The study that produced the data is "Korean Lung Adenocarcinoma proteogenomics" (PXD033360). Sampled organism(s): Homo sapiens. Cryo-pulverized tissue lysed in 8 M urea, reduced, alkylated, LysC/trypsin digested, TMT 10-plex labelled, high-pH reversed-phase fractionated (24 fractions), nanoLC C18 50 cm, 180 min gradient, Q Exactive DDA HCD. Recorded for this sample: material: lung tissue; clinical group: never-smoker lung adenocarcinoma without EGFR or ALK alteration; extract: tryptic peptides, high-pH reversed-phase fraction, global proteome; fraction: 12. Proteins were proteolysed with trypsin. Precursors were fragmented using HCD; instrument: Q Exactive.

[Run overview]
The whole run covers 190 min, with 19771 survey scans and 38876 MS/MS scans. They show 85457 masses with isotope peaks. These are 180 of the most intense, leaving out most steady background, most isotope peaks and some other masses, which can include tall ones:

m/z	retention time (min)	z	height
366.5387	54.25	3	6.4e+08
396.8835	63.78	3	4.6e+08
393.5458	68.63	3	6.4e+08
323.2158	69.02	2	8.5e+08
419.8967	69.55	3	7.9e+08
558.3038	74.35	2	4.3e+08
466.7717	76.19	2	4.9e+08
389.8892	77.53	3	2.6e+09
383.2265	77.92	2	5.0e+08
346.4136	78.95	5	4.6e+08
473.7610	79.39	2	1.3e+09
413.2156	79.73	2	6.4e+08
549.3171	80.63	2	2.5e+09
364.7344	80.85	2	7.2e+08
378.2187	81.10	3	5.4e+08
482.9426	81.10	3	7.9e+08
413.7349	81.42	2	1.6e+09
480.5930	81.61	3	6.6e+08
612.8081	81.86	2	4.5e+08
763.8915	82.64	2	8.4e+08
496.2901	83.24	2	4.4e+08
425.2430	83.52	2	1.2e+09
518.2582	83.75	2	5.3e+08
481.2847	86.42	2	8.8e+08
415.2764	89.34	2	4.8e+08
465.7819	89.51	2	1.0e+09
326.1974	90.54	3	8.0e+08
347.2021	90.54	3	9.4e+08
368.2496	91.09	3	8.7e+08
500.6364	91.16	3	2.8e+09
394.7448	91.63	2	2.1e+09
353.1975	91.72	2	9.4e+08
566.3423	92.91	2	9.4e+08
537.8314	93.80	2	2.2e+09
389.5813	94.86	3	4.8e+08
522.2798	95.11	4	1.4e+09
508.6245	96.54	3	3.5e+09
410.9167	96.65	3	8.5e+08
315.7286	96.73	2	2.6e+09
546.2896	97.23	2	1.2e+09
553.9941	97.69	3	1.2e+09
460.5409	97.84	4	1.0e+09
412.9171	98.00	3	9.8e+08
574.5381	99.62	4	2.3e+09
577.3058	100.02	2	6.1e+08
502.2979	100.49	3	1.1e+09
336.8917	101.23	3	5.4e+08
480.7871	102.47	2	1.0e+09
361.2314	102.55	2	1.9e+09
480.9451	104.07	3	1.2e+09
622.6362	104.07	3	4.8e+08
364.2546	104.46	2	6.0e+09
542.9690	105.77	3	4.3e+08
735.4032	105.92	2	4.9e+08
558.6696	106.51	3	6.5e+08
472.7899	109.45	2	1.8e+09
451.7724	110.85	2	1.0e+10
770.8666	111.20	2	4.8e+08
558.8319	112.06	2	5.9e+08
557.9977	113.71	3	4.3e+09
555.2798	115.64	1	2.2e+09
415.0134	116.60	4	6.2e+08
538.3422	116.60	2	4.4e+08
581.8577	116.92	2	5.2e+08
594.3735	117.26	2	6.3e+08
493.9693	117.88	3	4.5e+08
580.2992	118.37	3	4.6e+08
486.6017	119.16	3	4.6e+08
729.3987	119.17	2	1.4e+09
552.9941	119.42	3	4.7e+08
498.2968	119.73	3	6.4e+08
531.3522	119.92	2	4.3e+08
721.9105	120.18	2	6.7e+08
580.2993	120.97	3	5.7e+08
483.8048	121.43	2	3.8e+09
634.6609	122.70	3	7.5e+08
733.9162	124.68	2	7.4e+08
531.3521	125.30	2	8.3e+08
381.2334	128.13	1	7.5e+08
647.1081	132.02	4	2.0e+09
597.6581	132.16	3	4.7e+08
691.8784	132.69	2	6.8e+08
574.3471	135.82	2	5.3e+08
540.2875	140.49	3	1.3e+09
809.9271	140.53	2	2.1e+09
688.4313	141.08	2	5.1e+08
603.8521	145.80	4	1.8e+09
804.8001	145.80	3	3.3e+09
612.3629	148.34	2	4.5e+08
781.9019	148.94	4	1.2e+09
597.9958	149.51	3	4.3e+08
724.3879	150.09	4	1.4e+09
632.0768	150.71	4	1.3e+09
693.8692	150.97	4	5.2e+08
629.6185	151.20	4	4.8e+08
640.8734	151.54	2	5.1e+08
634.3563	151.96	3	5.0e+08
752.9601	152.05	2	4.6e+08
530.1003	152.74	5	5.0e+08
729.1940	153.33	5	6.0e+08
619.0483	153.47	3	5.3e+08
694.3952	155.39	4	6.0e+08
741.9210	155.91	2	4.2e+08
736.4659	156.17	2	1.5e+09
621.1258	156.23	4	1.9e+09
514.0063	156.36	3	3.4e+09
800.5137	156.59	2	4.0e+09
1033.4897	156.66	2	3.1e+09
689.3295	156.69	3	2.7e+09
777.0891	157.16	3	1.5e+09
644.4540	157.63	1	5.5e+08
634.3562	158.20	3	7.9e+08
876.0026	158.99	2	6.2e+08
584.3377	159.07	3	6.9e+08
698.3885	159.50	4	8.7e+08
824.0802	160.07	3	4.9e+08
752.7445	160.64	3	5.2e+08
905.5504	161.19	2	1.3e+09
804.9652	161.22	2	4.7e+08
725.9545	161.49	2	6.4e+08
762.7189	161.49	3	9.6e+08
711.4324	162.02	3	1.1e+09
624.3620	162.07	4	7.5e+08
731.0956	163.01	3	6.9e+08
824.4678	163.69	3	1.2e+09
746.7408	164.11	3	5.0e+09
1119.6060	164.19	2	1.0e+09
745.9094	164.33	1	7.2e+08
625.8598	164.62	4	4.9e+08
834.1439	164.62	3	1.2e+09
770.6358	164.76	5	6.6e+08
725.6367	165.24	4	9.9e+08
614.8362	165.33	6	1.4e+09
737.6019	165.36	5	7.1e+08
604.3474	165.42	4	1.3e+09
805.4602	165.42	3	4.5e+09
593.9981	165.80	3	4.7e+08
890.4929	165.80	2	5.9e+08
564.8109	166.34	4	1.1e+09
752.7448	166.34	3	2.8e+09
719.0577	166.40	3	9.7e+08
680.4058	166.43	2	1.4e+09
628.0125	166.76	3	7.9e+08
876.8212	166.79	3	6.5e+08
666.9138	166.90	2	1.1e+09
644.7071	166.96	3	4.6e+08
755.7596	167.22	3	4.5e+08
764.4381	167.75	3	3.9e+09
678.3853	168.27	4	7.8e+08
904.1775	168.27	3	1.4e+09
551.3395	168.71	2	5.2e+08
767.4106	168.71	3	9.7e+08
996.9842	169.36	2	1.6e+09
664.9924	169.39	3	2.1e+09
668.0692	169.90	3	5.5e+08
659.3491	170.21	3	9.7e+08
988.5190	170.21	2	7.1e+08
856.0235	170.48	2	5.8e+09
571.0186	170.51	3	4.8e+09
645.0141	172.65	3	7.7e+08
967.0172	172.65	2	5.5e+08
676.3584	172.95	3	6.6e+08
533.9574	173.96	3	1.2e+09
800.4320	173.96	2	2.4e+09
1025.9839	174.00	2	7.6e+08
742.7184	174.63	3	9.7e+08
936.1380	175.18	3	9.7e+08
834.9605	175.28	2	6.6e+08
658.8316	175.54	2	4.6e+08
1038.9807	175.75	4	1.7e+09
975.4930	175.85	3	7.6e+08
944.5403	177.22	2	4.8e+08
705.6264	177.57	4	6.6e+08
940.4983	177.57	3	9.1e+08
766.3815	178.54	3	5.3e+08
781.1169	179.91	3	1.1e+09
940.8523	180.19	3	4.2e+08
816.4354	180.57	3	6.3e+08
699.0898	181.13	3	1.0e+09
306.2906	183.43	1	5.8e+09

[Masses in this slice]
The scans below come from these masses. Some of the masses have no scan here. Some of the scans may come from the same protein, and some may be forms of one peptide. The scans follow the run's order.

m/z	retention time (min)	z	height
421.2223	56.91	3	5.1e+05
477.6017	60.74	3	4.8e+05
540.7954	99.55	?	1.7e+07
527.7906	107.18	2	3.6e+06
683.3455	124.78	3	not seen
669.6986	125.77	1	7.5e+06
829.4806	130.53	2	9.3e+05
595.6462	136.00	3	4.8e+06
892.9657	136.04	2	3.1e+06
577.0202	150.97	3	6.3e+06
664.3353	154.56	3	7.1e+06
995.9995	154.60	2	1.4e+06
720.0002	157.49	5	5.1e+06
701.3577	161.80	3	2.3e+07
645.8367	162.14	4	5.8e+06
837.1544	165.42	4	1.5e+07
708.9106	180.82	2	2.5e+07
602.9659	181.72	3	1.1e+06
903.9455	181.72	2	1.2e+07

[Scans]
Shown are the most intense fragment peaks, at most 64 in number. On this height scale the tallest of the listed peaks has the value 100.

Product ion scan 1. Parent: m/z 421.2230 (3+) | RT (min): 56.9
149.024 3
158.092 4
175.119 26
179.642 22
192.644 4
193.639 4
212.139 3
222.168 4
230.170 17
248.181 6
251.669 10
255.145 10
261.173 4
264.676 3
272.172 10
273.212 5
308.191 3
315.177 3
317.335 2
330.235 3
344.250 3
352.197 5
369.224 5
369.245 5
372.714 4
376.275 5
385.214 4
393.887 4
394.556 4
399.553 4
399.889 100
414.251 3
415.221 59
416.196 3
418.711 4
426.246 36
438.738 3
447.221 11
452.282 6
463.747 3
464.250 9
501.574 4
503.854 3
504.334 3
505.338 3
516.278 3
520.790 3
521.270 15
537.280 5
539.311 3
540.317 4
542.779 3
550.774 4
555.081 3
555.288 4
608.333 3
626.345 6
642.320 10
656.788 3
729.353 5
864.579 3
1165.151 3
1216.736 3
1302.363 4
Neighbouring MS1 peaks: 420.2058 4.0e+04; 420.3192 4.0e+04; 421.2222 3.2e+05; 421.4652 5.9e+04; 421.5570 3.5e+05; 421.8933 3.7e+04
Fragment annotation: 175.12: y_1, 272.17: y_2, 369.22: y_3, 426.25: y_4, 555.29: y_5, 642.32: y_6, 729.35: y_7, 193.64: b_1 2+, 418.71: b_5 2+, 447.22: b_6 2+, 158.09: y_1-NH3, 255.15: y_2-NH3, 352.20: y_3-NH3, 537.28: y_5-H2O, 516.28: b_2-NH3, 399.89: p-CH4SO 3+, 415.22: p-H2O 3+, 230.17: cleaved tag
Candidate peptides: {"(+229.16)-RM(+15.99)SSEGPPR": 0.99}
Protein: Ataxin-2 (ATXN2, Q99700)

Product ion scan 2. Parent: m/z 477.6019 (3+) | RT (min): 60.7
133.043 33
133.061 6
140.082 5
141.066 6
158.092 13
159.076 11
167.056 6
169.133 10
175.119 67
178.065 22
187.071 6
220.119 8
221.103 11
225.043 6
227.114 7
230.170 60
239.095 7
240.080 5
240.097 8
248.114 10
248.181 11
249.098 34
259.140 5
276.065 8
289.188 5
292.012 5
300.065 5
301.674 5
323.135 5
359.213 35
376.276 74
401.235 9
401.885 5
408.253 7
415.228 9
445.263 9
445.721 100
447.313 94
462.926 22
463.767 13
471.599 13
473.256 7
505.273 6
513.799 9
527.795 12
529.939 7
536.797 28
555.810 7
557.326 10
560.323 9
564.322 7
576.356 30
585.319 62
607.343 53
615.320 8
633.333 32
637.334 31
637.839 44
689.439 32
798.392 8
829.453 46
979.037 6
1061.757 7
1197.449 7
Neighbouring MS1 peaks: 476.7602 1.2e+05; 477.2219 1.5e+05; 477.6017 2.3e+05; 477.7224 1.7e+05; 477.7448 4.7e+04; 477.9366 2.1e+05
Fragment annotation: 175.12: y_1, 505.27: y_4, 633.33: y_5, 829.45: y_7, 415.23: y_7 2+, 536.80: y_9 2+, 359.21: b_1, 301.67: b_3 2+, 463.77: b_6 2+, 527.80: b_7 2+, 158.09: y_1-NH3, 259.14: y_2-NH3, 615.32: y_5-H2O, 585.32: b_3-NH3, 471.60: p-H2O 3+, 230.17: cleaved tag
Candidate peptides: {"(+229.16)-ESRPVQQTTR": 0.99}
Protein: E3 ubiquitin-protein ligase RNF6 (RNF6, Q9Y252)

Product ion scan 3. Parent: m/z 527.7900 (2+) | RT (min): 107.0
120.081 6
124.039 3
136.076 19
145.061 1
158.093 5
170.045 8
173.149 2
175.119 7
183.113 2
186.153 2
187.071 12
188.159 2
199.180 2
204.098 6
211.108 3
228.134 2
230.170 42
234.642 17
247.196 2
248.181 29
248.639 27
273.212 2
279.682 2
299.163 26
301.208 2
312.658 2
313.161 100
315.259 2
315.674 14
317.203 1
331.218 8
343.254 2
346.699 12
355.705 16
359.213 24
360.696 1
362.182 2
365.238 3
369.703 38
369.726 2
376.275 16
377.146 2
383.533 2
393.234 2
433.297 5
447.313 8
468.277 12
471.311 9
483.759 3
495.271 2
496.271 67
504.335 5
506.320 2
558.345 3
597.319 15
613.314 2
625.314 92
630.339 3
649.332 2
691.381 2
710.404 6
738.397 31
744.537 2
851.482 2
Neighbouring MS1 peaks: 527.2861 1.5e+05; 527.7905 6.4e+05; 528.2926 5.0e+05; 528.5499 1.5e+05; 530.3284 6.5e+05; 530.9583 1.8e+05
Fragment annotation: none made
Candidate peptides: no peptide assigned

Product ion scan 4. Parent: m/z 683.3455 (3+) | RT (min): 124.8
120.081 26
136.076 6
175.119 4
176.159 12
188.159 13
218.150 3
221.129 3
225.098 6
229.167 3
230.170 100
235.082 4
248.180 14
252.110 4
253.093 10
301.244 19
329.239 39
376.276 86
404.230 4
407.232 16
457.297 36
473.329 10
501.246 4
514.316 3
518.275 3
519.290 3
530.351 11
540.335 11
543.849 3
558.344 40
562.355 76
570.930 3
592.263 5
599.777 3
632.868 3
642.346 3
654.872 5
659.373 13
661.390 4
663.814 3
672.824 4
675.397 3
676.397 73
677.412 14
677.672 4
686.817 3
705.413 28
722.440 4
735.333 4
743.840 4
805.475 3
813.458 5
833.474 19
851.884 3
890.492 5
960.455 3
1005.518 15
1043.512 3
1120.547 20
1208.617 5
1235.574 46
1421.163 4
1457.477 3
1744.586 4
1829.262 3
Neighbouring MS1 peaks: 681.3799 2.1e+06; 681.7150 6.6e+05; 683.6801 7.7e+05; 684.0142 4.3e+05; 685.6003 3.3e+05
Fragment annotation: 376.28: y_1, 562.36: y_2, 676.40: y_3, 813.46: y_4, 407.23: y_4 2+, 1043.51: y_6, 329.24: b_1, 457.30: b_2, 558.34: b_3, 705.41: b_4, 833.47: b_5, 890.49: b_6, 1005.52: b_7, 1120.55: b_8, 1235.57: b_9, 686.82: b_10 2+, 743.84: b_11 2+, 659.37: y_3-NH3, 851.88: y_12-NH3 2+, 540.34: b_3-H2O, 735.33: b_11-NH3 2+, 301.24: a_1, 530.35: a_3, 805.48: a_5, 677.67: p-NH3 3+, 225.10: internal-DH-CO, 252.11: internal-HN, 253.09: internal-DH, 120.08: F immonium, 230.17: cleaved tag
Candidate peptides: {"(+229.16)-VQTFQGDDDHNWK(+229.16)": 0.99}
Protein: Meprin A subunit alpha (MEP1A, Q16819)

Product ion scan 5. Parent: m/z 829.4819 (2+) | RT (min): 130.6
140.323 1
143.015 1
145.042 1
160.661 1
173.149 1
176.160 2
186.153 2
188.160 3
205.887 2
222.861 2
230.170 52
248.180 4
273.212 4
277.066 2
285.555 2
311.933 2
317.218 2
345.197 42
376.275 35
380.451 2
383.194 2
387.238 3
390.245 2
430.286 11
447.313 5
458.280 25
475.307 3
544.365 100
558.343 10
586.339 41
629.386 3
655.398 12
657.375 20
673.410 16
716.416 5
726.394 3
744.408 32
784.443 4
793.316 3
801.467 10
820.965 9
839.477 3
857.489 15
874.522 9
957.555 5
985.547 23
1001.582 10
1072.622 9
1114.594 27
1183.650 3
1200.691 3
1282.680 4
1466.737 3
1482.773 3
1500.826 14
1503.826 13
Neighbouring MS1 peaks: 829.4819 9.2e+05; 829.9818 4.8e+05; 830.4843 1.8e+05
Fragment annotation: 376.28: y_1, 447.31: y_2, 544.37: y_3, 673.41: y_4, 801.47: y_5, 1001.58: y_7, 1072.62: y_8, 345.20: b_1, 458.28: b_2, 586.34: b_3, 657.38: b_4, 744.41: b_5, 857.49: b_6, 985.55: b_7, 1114.59: b_8, 1282.68: b_10, 655.40: y_4-H2O, 784.44: y_5-NH3, 1183.65: y_9-NH3, 726.39: b_5-H2O, 839.48: b_6-H2O, 430.29: a_2, 558.34: a_3, 716.42: a_5, 957.56: a_7, 820.97: p-NH3 2+, 230.17: cleaved tag
Candidate peptides: {"(+229.16)-DLQASLQEPAK(+229.16)": 0.99}
Protein: Islet cell autoantigen 1 (ICA1, Q05084)

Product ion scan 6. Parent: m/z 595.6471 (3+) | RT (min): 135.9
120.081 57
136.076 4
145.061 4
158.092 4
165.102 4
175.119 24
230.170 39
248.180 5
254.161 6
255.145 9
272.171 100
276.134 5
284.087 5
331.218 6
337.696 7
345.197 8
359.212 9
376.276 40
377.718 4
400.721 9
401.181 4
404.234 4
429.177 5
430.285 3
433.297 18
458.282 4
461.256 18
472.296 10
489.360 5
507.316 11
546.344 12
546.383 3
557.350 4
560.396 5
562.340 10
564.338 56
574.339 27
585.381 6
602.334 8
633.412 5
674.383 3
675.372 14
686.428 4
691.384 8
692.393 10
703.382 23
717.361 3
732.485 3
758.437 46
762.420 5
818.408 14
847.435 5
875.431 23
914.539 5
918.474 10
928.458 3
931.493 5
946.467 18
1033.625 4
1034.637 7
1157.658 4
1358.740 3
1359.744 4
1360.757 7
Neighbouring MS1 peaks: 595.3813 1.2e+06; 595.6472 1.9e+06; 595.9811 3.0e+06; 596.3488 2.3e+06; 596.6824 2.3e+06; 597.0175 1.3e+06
Fragment annotation: 376.28: y_1, 507.32: y_2, 254.16: y_2 2+, 564.34: y_3, 692.39: y_4, 404.23: b_2, 461.26: b_3, 574.34: b_4, 703.38: b_5, 818.41: b_6, 875.43: b_7, 946.47: b_8, 674.38: y_4-H2O, 675.37: y_4-NH3, 928.46: b_8-H2O, 546.34: a_4, 847.44: a_7, 918.47: a_8, 145.06: internal-SG, 276.13: internal-FQ, 120.08: F immonium, 230.17: cleaved tag
Candidate peptides: {"(+229.16)-SSGIEN(+0.98)GAFQGMK(+229.16)": 0.99}
Protein: Decorin (DCN, P07585)

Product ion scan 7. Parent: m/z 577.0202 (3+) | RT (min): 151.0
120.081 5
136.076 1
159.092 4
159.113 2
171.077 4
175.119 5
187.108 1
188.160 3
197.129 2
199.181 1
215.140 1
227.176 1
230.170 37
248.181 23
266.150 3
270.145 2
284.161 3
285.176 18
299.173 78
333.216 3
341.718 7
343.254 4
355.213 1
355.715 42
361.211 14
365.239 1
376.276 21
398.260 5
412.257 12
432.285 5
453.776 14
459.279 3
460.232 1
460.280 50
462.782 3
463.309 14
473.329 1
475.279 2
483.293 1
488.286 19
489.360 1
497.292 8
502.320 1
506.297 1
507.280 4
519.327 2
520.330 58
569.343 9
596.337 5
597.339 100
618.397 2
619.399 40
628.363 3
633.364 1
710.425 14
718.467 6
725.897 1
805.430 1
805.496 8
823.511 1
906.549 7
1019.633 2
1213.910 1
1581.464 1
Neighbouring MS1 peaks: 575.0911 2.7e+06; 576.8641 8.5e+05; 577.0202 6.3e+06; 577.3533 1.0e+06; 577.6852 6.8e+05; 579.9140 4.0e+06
Fragment annotation: 376.28: y_1, 463.31: y_2, 520.33: y_3, 619.40: y_4, 718.47: y_5, 805.50: y_6, 906.55: y_7, 453.78: y_7 2+, 1019.63: y_8, 361.21: b_1, 460.28: b_2, 597.34: b_3, 299.17: b_3 2+, 710.43: b_4, 355.72: b_4 2+, 823.51: b_5, 412.26: b_5 2+, 462.78: b_6 2+, 506.30: b_7 2+, 502.32: y_3-H2O, 497.29: b_7-H2O 2+, 333.22: a_1, 432.29: a_2, 569.34: a_3, 159.11: internal-SV-CO, 187.11: internal-SV, 197.13: internal-LT-H2O, 199.18: internal-IL-CO, 215.14: internal-LT, 227.18: internal-IL, 230.17: cleaved tag
Candidate peptides: {"(+229.16)-MVHILTSVVGSK(+229.16)": 0.99}
Protein: Ataxin-2 (ATXN2, Q99700)

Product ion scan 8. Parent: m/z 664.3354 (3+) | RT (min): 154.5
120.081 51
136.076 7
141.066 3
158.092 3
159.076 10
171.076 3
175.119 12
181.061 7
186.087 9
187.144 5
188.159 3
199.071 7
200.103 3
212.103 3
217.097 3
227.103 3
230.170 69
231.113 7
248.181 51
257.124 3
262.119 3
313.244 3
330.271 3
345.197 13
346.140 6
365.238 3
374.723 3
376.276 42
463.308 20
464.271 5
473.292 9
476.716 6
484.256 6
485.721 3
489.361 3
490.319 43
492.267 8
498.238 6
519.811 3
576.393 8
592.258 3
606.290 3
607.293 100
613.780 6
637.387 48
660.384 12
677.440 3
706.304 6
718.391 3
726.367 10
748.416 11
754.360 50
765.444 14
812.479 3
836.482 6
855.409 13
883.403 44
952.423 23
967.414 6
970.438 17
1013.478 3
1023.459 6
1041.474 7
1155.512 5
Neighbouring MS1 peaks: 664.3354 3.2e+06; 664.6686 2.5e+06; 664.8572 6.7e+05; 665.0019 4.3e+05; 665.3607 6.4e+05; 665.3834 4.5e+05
Fragment annotation: 376.28: y_1, 490.32: y_2, 637.39: y_3, 765.44: y_4, 836.48: y_5, 345.20: b_1, 492.27: b_2, 607.29: b_3, 754.36: b_4, 883.40: b_5, 970.44: b_6, 1041.47: b_7, 1155.51: b_8, 473.29: y_2-NH3, 748.42: y_4-NH3, 952.42: b_6-H2O, 1023.46: b_7-H2O, 464.27: a_2, 726.37: a_4, 855.41: a_5, 1013.48: a_7, 141.07: internal-SA-H2O, 158.09: internal-AN-CO, 159.08: internal-SA, 186.09: internal-AN, 200.10: internal-AQ, 257.12: internal-ANA, 262.12: internal-FN, 120.08: F immonium, 230.17: cleaved tag
Candidate peptides: {"(+229.16)-DFDFESANAQFNK(+229.16)": 0.99}
Protein: Protein LSM14 homolog A (LSM14A, Q8ND56)

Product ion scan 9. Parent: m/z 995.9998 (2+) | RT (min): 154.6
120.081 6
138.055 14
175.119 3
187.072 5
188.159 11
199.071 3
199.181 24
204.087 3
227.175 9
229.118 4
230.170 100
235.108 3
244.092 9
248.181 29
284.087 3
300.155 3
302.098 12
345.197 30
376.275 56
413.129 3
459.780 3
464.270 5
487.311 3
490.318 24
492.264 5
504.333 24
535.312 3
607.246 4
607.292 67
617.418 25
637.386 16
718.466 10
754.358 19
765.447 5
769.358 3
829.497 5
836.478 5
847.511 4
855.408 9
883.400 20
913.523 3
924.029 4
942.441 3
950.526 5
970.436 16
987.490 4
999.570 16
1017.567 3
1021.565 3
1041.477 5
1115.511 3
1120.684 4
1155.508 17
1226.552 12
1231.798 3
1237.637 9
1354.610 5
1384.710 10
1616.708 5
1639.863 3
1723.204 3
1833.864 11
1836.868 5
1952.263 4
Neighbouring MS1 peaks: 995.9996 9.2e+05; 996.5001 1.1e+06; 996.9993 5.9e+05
The same neutral mass as scan 8, at another charge and at about the same time. The peaks in common include scan 8's b_6, b_7, b_8, y_1, y_2, y_3, y_4 and y_5.
Fragment annotation: 376.28: y_1, 490.32: y_2, 637.39: y_3, 765.45: y_4, 836.48: y_5, 950.53: y_6, 1021.57: y_7, 1237.64: y_9, 1384.71: y_10, 345.20: b_1, 492.26: b_2, 607.29: b_3, 754.36: b_4, 883.40: b_5, 970.44: b_6, 1041.48: b_7, 1155.51: b_8, 1226.55: b_9, 1354.61: b_10, 464.27: a_2, 855.41: a_5, 942.44: a_6, 987.49: p-NH3 2+, 120.08: F immonium, 230.17: cleaved tag
Candidate peptides: {"(+229.16)-DFDFESANAQFNK(+229.16)": 0.99}
Protein: Protein LSM14 homolog A (LSM14A, Q8ND56)

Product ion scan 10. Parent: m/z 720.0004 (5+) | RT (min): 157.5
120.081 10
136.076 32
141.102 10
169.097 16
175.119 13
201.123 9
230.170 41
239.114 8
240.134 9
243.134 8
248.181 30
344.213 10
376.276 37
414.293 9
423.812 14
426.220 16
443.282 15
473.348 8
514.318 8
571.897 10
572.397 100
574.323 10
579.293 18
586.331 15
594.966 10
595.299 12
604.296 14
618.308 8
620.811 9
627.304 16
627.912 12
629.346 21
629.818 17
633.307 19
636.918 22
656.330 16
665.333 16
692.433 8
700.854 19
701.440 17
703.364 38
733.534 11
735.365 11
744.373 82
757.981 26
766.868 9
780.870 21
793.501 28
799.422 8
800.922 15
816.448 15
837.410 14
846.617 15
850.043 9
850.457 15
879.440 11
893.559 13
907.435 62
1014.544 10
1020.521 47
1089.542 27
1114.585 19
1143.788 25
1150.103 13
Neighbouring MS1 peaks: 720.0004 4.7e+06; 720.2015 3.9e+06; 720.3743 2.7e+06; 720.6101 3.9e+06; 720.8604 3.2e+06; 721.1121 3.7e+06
Fragment annotation: 376.28: y_1, 733.53: y_2, 846.62: y_3, 423.81: y_3 2+, 473.35: y_4 2+, 1143.79: y_6, 572.40: y_6 2+, 636.92: y_7 2+, 701.44: y_8 2+, 757.98: y_9 2+, 793.50: y_10 2+, 850.04: y_11 2+, 893.56: y_12 2+, 344.21: b_1, 443.28: b_2, 514.32: b_3, 629.35: b_4, 744.37: b_5, 907.44: b_6, 1020.52: b_7, 579.29: b_8 2+, 629.82: b_9 2+, 665.33: b_10 2+, 700.85: b_11 2+, 780.87: b_12 2+, 837.41: b_13 2+, 604.30: b_14 3+, 633.31: b_15 3+, 627.91: y_7-H2O 2+, 692.43: y_8-H2O 2+, 620.81: b_9-H2O 2+, 656.33: b_10-H2O 2+, 1089.54: b_18-NH3 2+, 879.44: a_6, 201.12: internal-SL, 239.11: internal-HT, 243.13: internal-LE, 136.08: Y immonium, 230.17: cleaved tag
Candidate peptides: {"(+229.16)-NVADDYIHTAAC(+57.02)LHSLALEEPTVIK(+229.16)K(+229.16)": 0.99}
Protein: Sorting nexin-5 (SNX5, Q9Y5X3)

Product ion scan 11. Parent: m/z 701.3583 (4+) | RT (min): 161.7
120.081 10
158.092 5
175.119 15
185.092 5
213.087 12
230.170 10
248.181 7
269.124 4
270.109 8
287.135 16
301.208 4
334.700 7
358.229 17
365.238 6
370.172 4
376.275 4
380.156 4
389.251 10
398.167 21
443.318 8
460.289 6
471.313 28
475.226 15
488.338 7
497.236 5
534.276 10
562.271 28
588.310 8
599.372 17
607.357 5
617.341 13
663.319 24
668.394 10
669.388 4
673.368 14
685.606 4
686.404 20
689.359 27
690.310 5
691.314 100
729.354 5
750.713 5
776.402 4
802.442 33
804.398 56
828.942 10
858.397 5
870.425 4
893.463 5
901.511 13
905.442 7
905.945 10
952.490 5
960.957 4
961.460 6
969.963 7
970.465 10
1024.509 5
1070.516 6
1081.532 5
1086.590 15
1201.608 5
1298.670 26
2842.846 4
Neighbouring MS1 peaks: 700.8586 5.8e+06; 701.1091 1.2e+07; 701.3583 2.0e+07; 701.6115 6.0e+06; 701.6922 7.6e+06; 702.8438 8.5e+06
Fragment annotation: 175.12: y_1, 389.25: y_3, 460.29: y_4, 607.36: y_5, 301.21: b_1, 358.23: b_2, 471.31: b_3, 599.37: b_4, 686.40: b_5, 1086.59: b_9, 828.94: b_14 2+, 893.46: b_15 2+, 1024.51: b_17 2+, 158.09: y_1-NH3, 952.49: y_8-CH4SO, 1081.53: y_9-CH4SO, 668.39: b_5-H2O, 443.32: a_3, 120.08: F immonium, 230.17: cleaved tag
Candidate peptides: {"(+229.16)-AGLQSLEASGRLEDEFDM(+15.99)FALTR selected as M+1": 0.99}
Protein: Target of Myb1 membrane trafficking protein (TOM1, O60784)

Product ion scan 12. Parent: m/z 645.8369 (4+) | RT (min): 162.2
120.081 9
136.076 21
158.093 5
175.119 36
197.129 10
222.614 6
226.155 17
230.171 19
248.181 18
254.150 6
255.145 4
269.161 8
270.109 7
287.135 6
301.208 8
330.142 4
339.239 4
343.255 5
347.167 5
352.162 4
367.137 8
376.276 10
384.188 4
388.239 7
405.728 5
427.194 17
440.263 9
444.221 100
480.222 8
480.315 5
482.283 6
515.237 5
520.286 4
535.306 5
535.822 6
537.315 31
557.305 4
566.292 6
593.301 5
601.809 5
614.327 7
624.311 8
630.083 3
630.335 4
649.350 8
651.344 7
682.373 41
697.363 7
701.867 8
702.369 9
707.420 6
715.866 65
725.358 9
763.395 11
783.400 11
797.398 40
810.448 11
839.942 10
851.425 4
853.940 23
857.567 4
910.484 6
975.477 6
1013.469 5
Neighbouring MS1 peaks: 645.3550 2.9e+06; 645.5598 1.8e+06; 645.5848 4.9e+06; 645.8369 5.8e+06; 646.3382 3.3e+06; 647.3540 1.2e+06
Fragment annotation: 175.12: y_1, 347.17: y_3, 444.22: y_4, 222.61: y_4 2+, 557.31: y_5, 614.33: y_6, 301.21: b_1, 388.24: b_2, 535.31: b_3, 649.35: b_4, 763.40: b_5, 975.48: b_7, 566.29: b_8 2+, 601.81: b_9 2+, 651.34: b_10 2+, 715.87: b_11 2+, 797.40: b_12 2+, 853.94: b_13 2+, 910.48: b_14 2+, 158.09: y_1-NH3, 330.14: y_3-NH3, 427.19: y_4-NH3, 697.36: y_7-CH4SO, 810.45: y_8-CH4SO, 593.30: b_9-NH3 2+, 270.11: internal-PGD, 120.08: F immonium, 136.08: Y immonium, 230.17: cleaved tag
Candidate peptides: {"(+229.16)-ASFNNPDRAVEYLLM(+15.99)GIPGDR": 0.90}
Protein: UV excision repair protein RAD23 homolog B (RAD23B, P54727)

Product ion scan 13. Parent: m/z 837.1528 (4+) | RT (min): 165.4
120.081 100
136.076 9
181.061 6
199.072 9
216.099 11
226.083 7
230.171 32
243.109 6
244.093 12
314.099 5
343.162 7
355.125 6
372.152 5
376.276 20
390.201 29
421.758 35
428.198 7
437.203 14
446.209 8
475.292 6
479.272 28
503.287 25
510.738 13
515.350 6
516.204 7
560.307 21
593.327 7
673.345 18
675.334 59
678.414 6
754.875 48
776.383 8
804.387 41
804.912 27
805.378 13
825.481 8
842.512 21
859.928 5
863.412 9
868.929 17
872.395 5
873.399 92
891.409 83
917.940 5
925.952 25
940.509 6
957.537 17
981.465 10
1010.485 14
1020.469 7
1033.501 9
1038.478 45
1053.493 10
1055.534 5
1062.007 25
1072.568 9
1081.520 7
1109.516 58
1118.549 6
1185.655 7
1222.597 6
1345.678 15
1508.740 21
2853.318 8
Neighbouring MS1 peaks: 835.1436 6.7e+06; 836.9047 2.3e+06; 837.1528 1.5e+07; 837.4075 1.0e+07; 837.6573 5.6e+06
Fragment annotation: 376.28: y_1, 842.51: y_4, 421.76: y_4 2+, 957.54: y_5, 479.27: y_5 2+, 1072.57: y_6, 1185.66: y_7, 593.33: y_7 2+, 1345.68: y_8, 673.35: y_8 2+, 1508.74: y_9, 754.88: y_9 2+, 868.93: y_11 2+, 925.95: y_12 2+, 1033.50: y_14 2+, 1062.01: y_15 2+, 1118.55: y_16 2+, 390.20: b_1, 503.29: b_2, 560.31: b_3, 675.33: b_4, 891.41: b_6, 1038.48: b_7, 1109.52: b_8, 1222.60: b_9, 515.35: y_2-NH3, 678.41: y_3-NH3, 825.48: y_4-NH3, 940.51: y_5-NH3, 1055.53: y_6-NH3, 859.93: y_11-H2O 2+, 981.47: y_13-NH3 2+, 1053.49: y_15-NH3 2+, 873.40: b_6-H2O, 1020.47: b_7-H2O, 475.29: a_2, 863.41: a_6, 1010.49: a_7, 1081.52: a_8, 216.10: internal-SQ, 226.08: internal-NE-H2O, 243.11: internal-QN, 244.09: internal-NE, 343.16: internal-NEV, 372.15: internal-QNE, 120.08: F immonium, 136.08: Y immonium, 230.17: cleaved tag
Candidate peptides: {"(+229.16)-C(+57.02)IGDESFALGSQNEVYC(+57.02)LDDFYRK(+229.16) selected as M+1": 0.99}
Protein: Filamin-binding LIM protein 1 (FBLIM1, Q8WUP2)

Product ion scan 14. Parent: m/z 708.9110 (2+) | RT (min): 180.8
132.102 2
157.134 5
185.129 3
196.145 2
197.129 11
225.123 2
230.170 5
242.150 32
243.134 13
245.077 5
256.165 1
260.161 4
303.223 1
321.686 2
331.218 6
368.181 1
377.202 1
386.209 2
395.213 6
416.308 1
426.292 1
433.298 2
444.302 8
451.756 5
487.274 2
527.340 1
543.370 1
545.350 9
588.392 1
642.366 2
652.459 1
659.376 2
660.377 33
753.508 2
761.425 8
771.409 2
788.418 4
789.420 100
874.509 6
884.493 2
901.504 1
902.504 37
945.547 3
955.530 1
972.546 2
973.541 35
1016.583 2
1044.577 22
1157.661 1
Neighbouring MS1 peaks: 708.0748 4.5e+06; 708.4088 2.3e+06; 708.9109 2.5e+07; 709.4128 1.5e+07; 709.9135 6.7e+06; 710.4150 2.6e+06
Fragment annotation: 132.10: y_1, 260.16: y_2, 331.22: b_1, 444.30: b_2, 545.35: b_3, 660.38: b_4, 789.42: b_5, 902.50: b_6, 973.54: b_7, 1044.58: b_8, 1157.66: b_9, 242.15: y_2-H2O, 243.13: y_2-NH3, 426.29: b_2-H2O, 527.34: b_3-H2O, 642.37: b_4-H2O, 771.41: b_5-H2O, 884.49: b_6-H2O, 955.53: b_7-H2O, 303.22: a_1, 416.31: a_2, 761.43: a_5, 874.51: a_6, 945.55: a_7, 1016.58: a_8, 157.13: internal-LA-CO, 185.13: internal-LA, 245.08: internal-DE, 256.17: internal-LAA, 230.17: cleaved tag
Candidate peptides: {"(+229.16)-TLTDELAALQI": 0.99}
Protein: Estradiol 17-beta-dehydrogenase 11 (HSD17B11, Q8NBQ5)

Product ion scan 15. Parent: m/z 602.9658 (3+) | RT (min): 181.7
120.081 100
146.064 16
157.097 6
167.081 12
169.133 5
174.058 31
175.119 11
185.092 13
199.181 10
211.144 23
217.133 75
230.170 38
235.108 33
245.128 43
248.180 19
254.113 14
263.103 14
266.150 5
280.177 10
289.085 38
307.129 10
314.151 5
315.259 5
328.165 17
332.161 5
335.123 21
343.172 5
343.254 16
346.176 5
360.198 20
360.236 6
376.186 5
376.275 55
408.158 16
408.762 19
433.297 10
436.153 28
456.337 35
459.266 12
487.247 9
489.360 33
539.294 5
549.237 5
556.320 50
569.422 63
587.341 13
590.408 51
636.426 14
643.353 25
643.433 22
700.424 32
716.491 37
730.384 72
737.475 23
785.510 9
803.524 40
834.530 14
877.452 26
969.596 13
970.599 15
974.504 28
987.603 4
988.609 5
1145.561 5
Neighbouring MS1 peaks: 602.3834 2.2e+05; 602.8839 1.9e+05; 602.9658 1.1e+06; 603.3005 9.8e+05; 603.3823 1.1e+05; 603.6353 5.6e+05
Fragment annotation: 175.12: y_1, 360.20: y_3, 459.27: y_4, 556.32: y_5, 643.35: y_6, 730.38: y_7, 877.45: y_8, 974.50: y_9, 1145.56: y_11, 174.06: b_1, 289.09: b_2, 436.15: b_3, 549.24: b_4, 343.17: y_3-NH3, 539.29: y_5-NH3, 146.06: a_1, 408.16: a_3, 314.15: internal-PFS-H2O, 332.16: internal-PFS, 376.19: internal-DFL, 120.08: F immonium
Candidate peptides: {"(+42.01)-MDFLLGNPFSSPVGQR": 0.99}
Protein: Target of Myb1 membrane trafficking protein (TOM1, O60784)

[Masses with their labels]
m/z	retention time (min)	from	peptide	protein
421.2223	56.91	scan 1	(+229.16)-RM(+15.99)SSEGPPR	ATXN2
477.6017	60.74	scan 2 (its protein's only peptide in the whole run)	(+229.16)-ESRPVQQTTR	RNF6 (rests on one peptide)
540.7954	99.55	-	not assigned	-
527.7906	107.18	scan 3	not assigned	-
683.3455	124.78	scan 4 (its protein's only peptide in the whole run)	(+229.16)-VQTFQGDDDHNWK(+229.16)	MEP1A (rests on one peptide)
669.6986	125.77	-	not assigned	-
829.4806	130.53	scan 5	(+229.16)-DLQASLQEPAK(+229.16)	ICA1
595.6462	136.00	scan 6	(+229.16)-SSGIEN(+0.98)GAFQGMK(+229.16)	DCN
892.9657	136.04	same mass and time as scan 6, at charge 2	(+229.16)-SSGIEN(+0.98)GAFQGMK(+229.16)	DCN
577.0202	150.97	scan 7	(+229.16)-MVHILTSVVGSK(+229.16)	ATXN2
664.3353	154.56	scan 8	(+229.16)-DFDFESANAQFNK(+229.16)	LSM14A
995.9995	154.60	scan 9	(+229.16)-DFDFESANAQFNK(+229.16)	LSM14A
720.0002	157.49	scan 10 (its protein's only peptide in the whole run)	(+229.16)-NVADDYIHTAAC(+57.02)LHSLALEEPTVIK(+229.16)K(+229.16)	SNX5 (rests on one peptide)
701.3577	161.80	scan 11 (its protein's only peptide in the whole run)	(+229.16)-AGLQSLEASGRLEDEFDM(+15.99)FALTR selected as M+1	TOM1 (rests on one peptide)
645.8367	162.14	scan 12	(+229.16)-ASFNNPDRAVEYLLM(+15.99)GIPGDR	RAD23B
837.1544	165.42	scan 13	(+229.16)-C(+57.02)IGDESFALGSQNEVYC(+57.02)LDDFYRK(+229.16) selected as M+1	FBLIM1
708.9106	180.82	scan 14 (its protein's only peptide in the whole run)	(+229.16)-TLTDELAALQI	HSD17B11 (rests on one peptide)
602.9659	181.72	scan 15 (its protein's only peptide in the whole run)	(+42.01)-MDFLLGNPFSSPVGQR	TOM1 (rests on one peptide)
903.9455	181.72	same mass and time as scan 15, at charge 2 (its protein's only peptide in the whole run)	(+42.01)-MDFLLGNPFSSPVGQR	TOM1 (rests on one peptide)

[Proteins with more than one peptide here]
- Scans 1 and 7: 2 peptides of Ataxin-2 (ATXN2, Q99700). These scans cover residues 268-279 and 614-622 of its 1313 residues.
- Scans 11 and 15: 2 peptides of Target of Myb1 membrane trafficking protein (TOM1, O60784). These scans cover residues 1-16 and 351-373 of its 492 residues.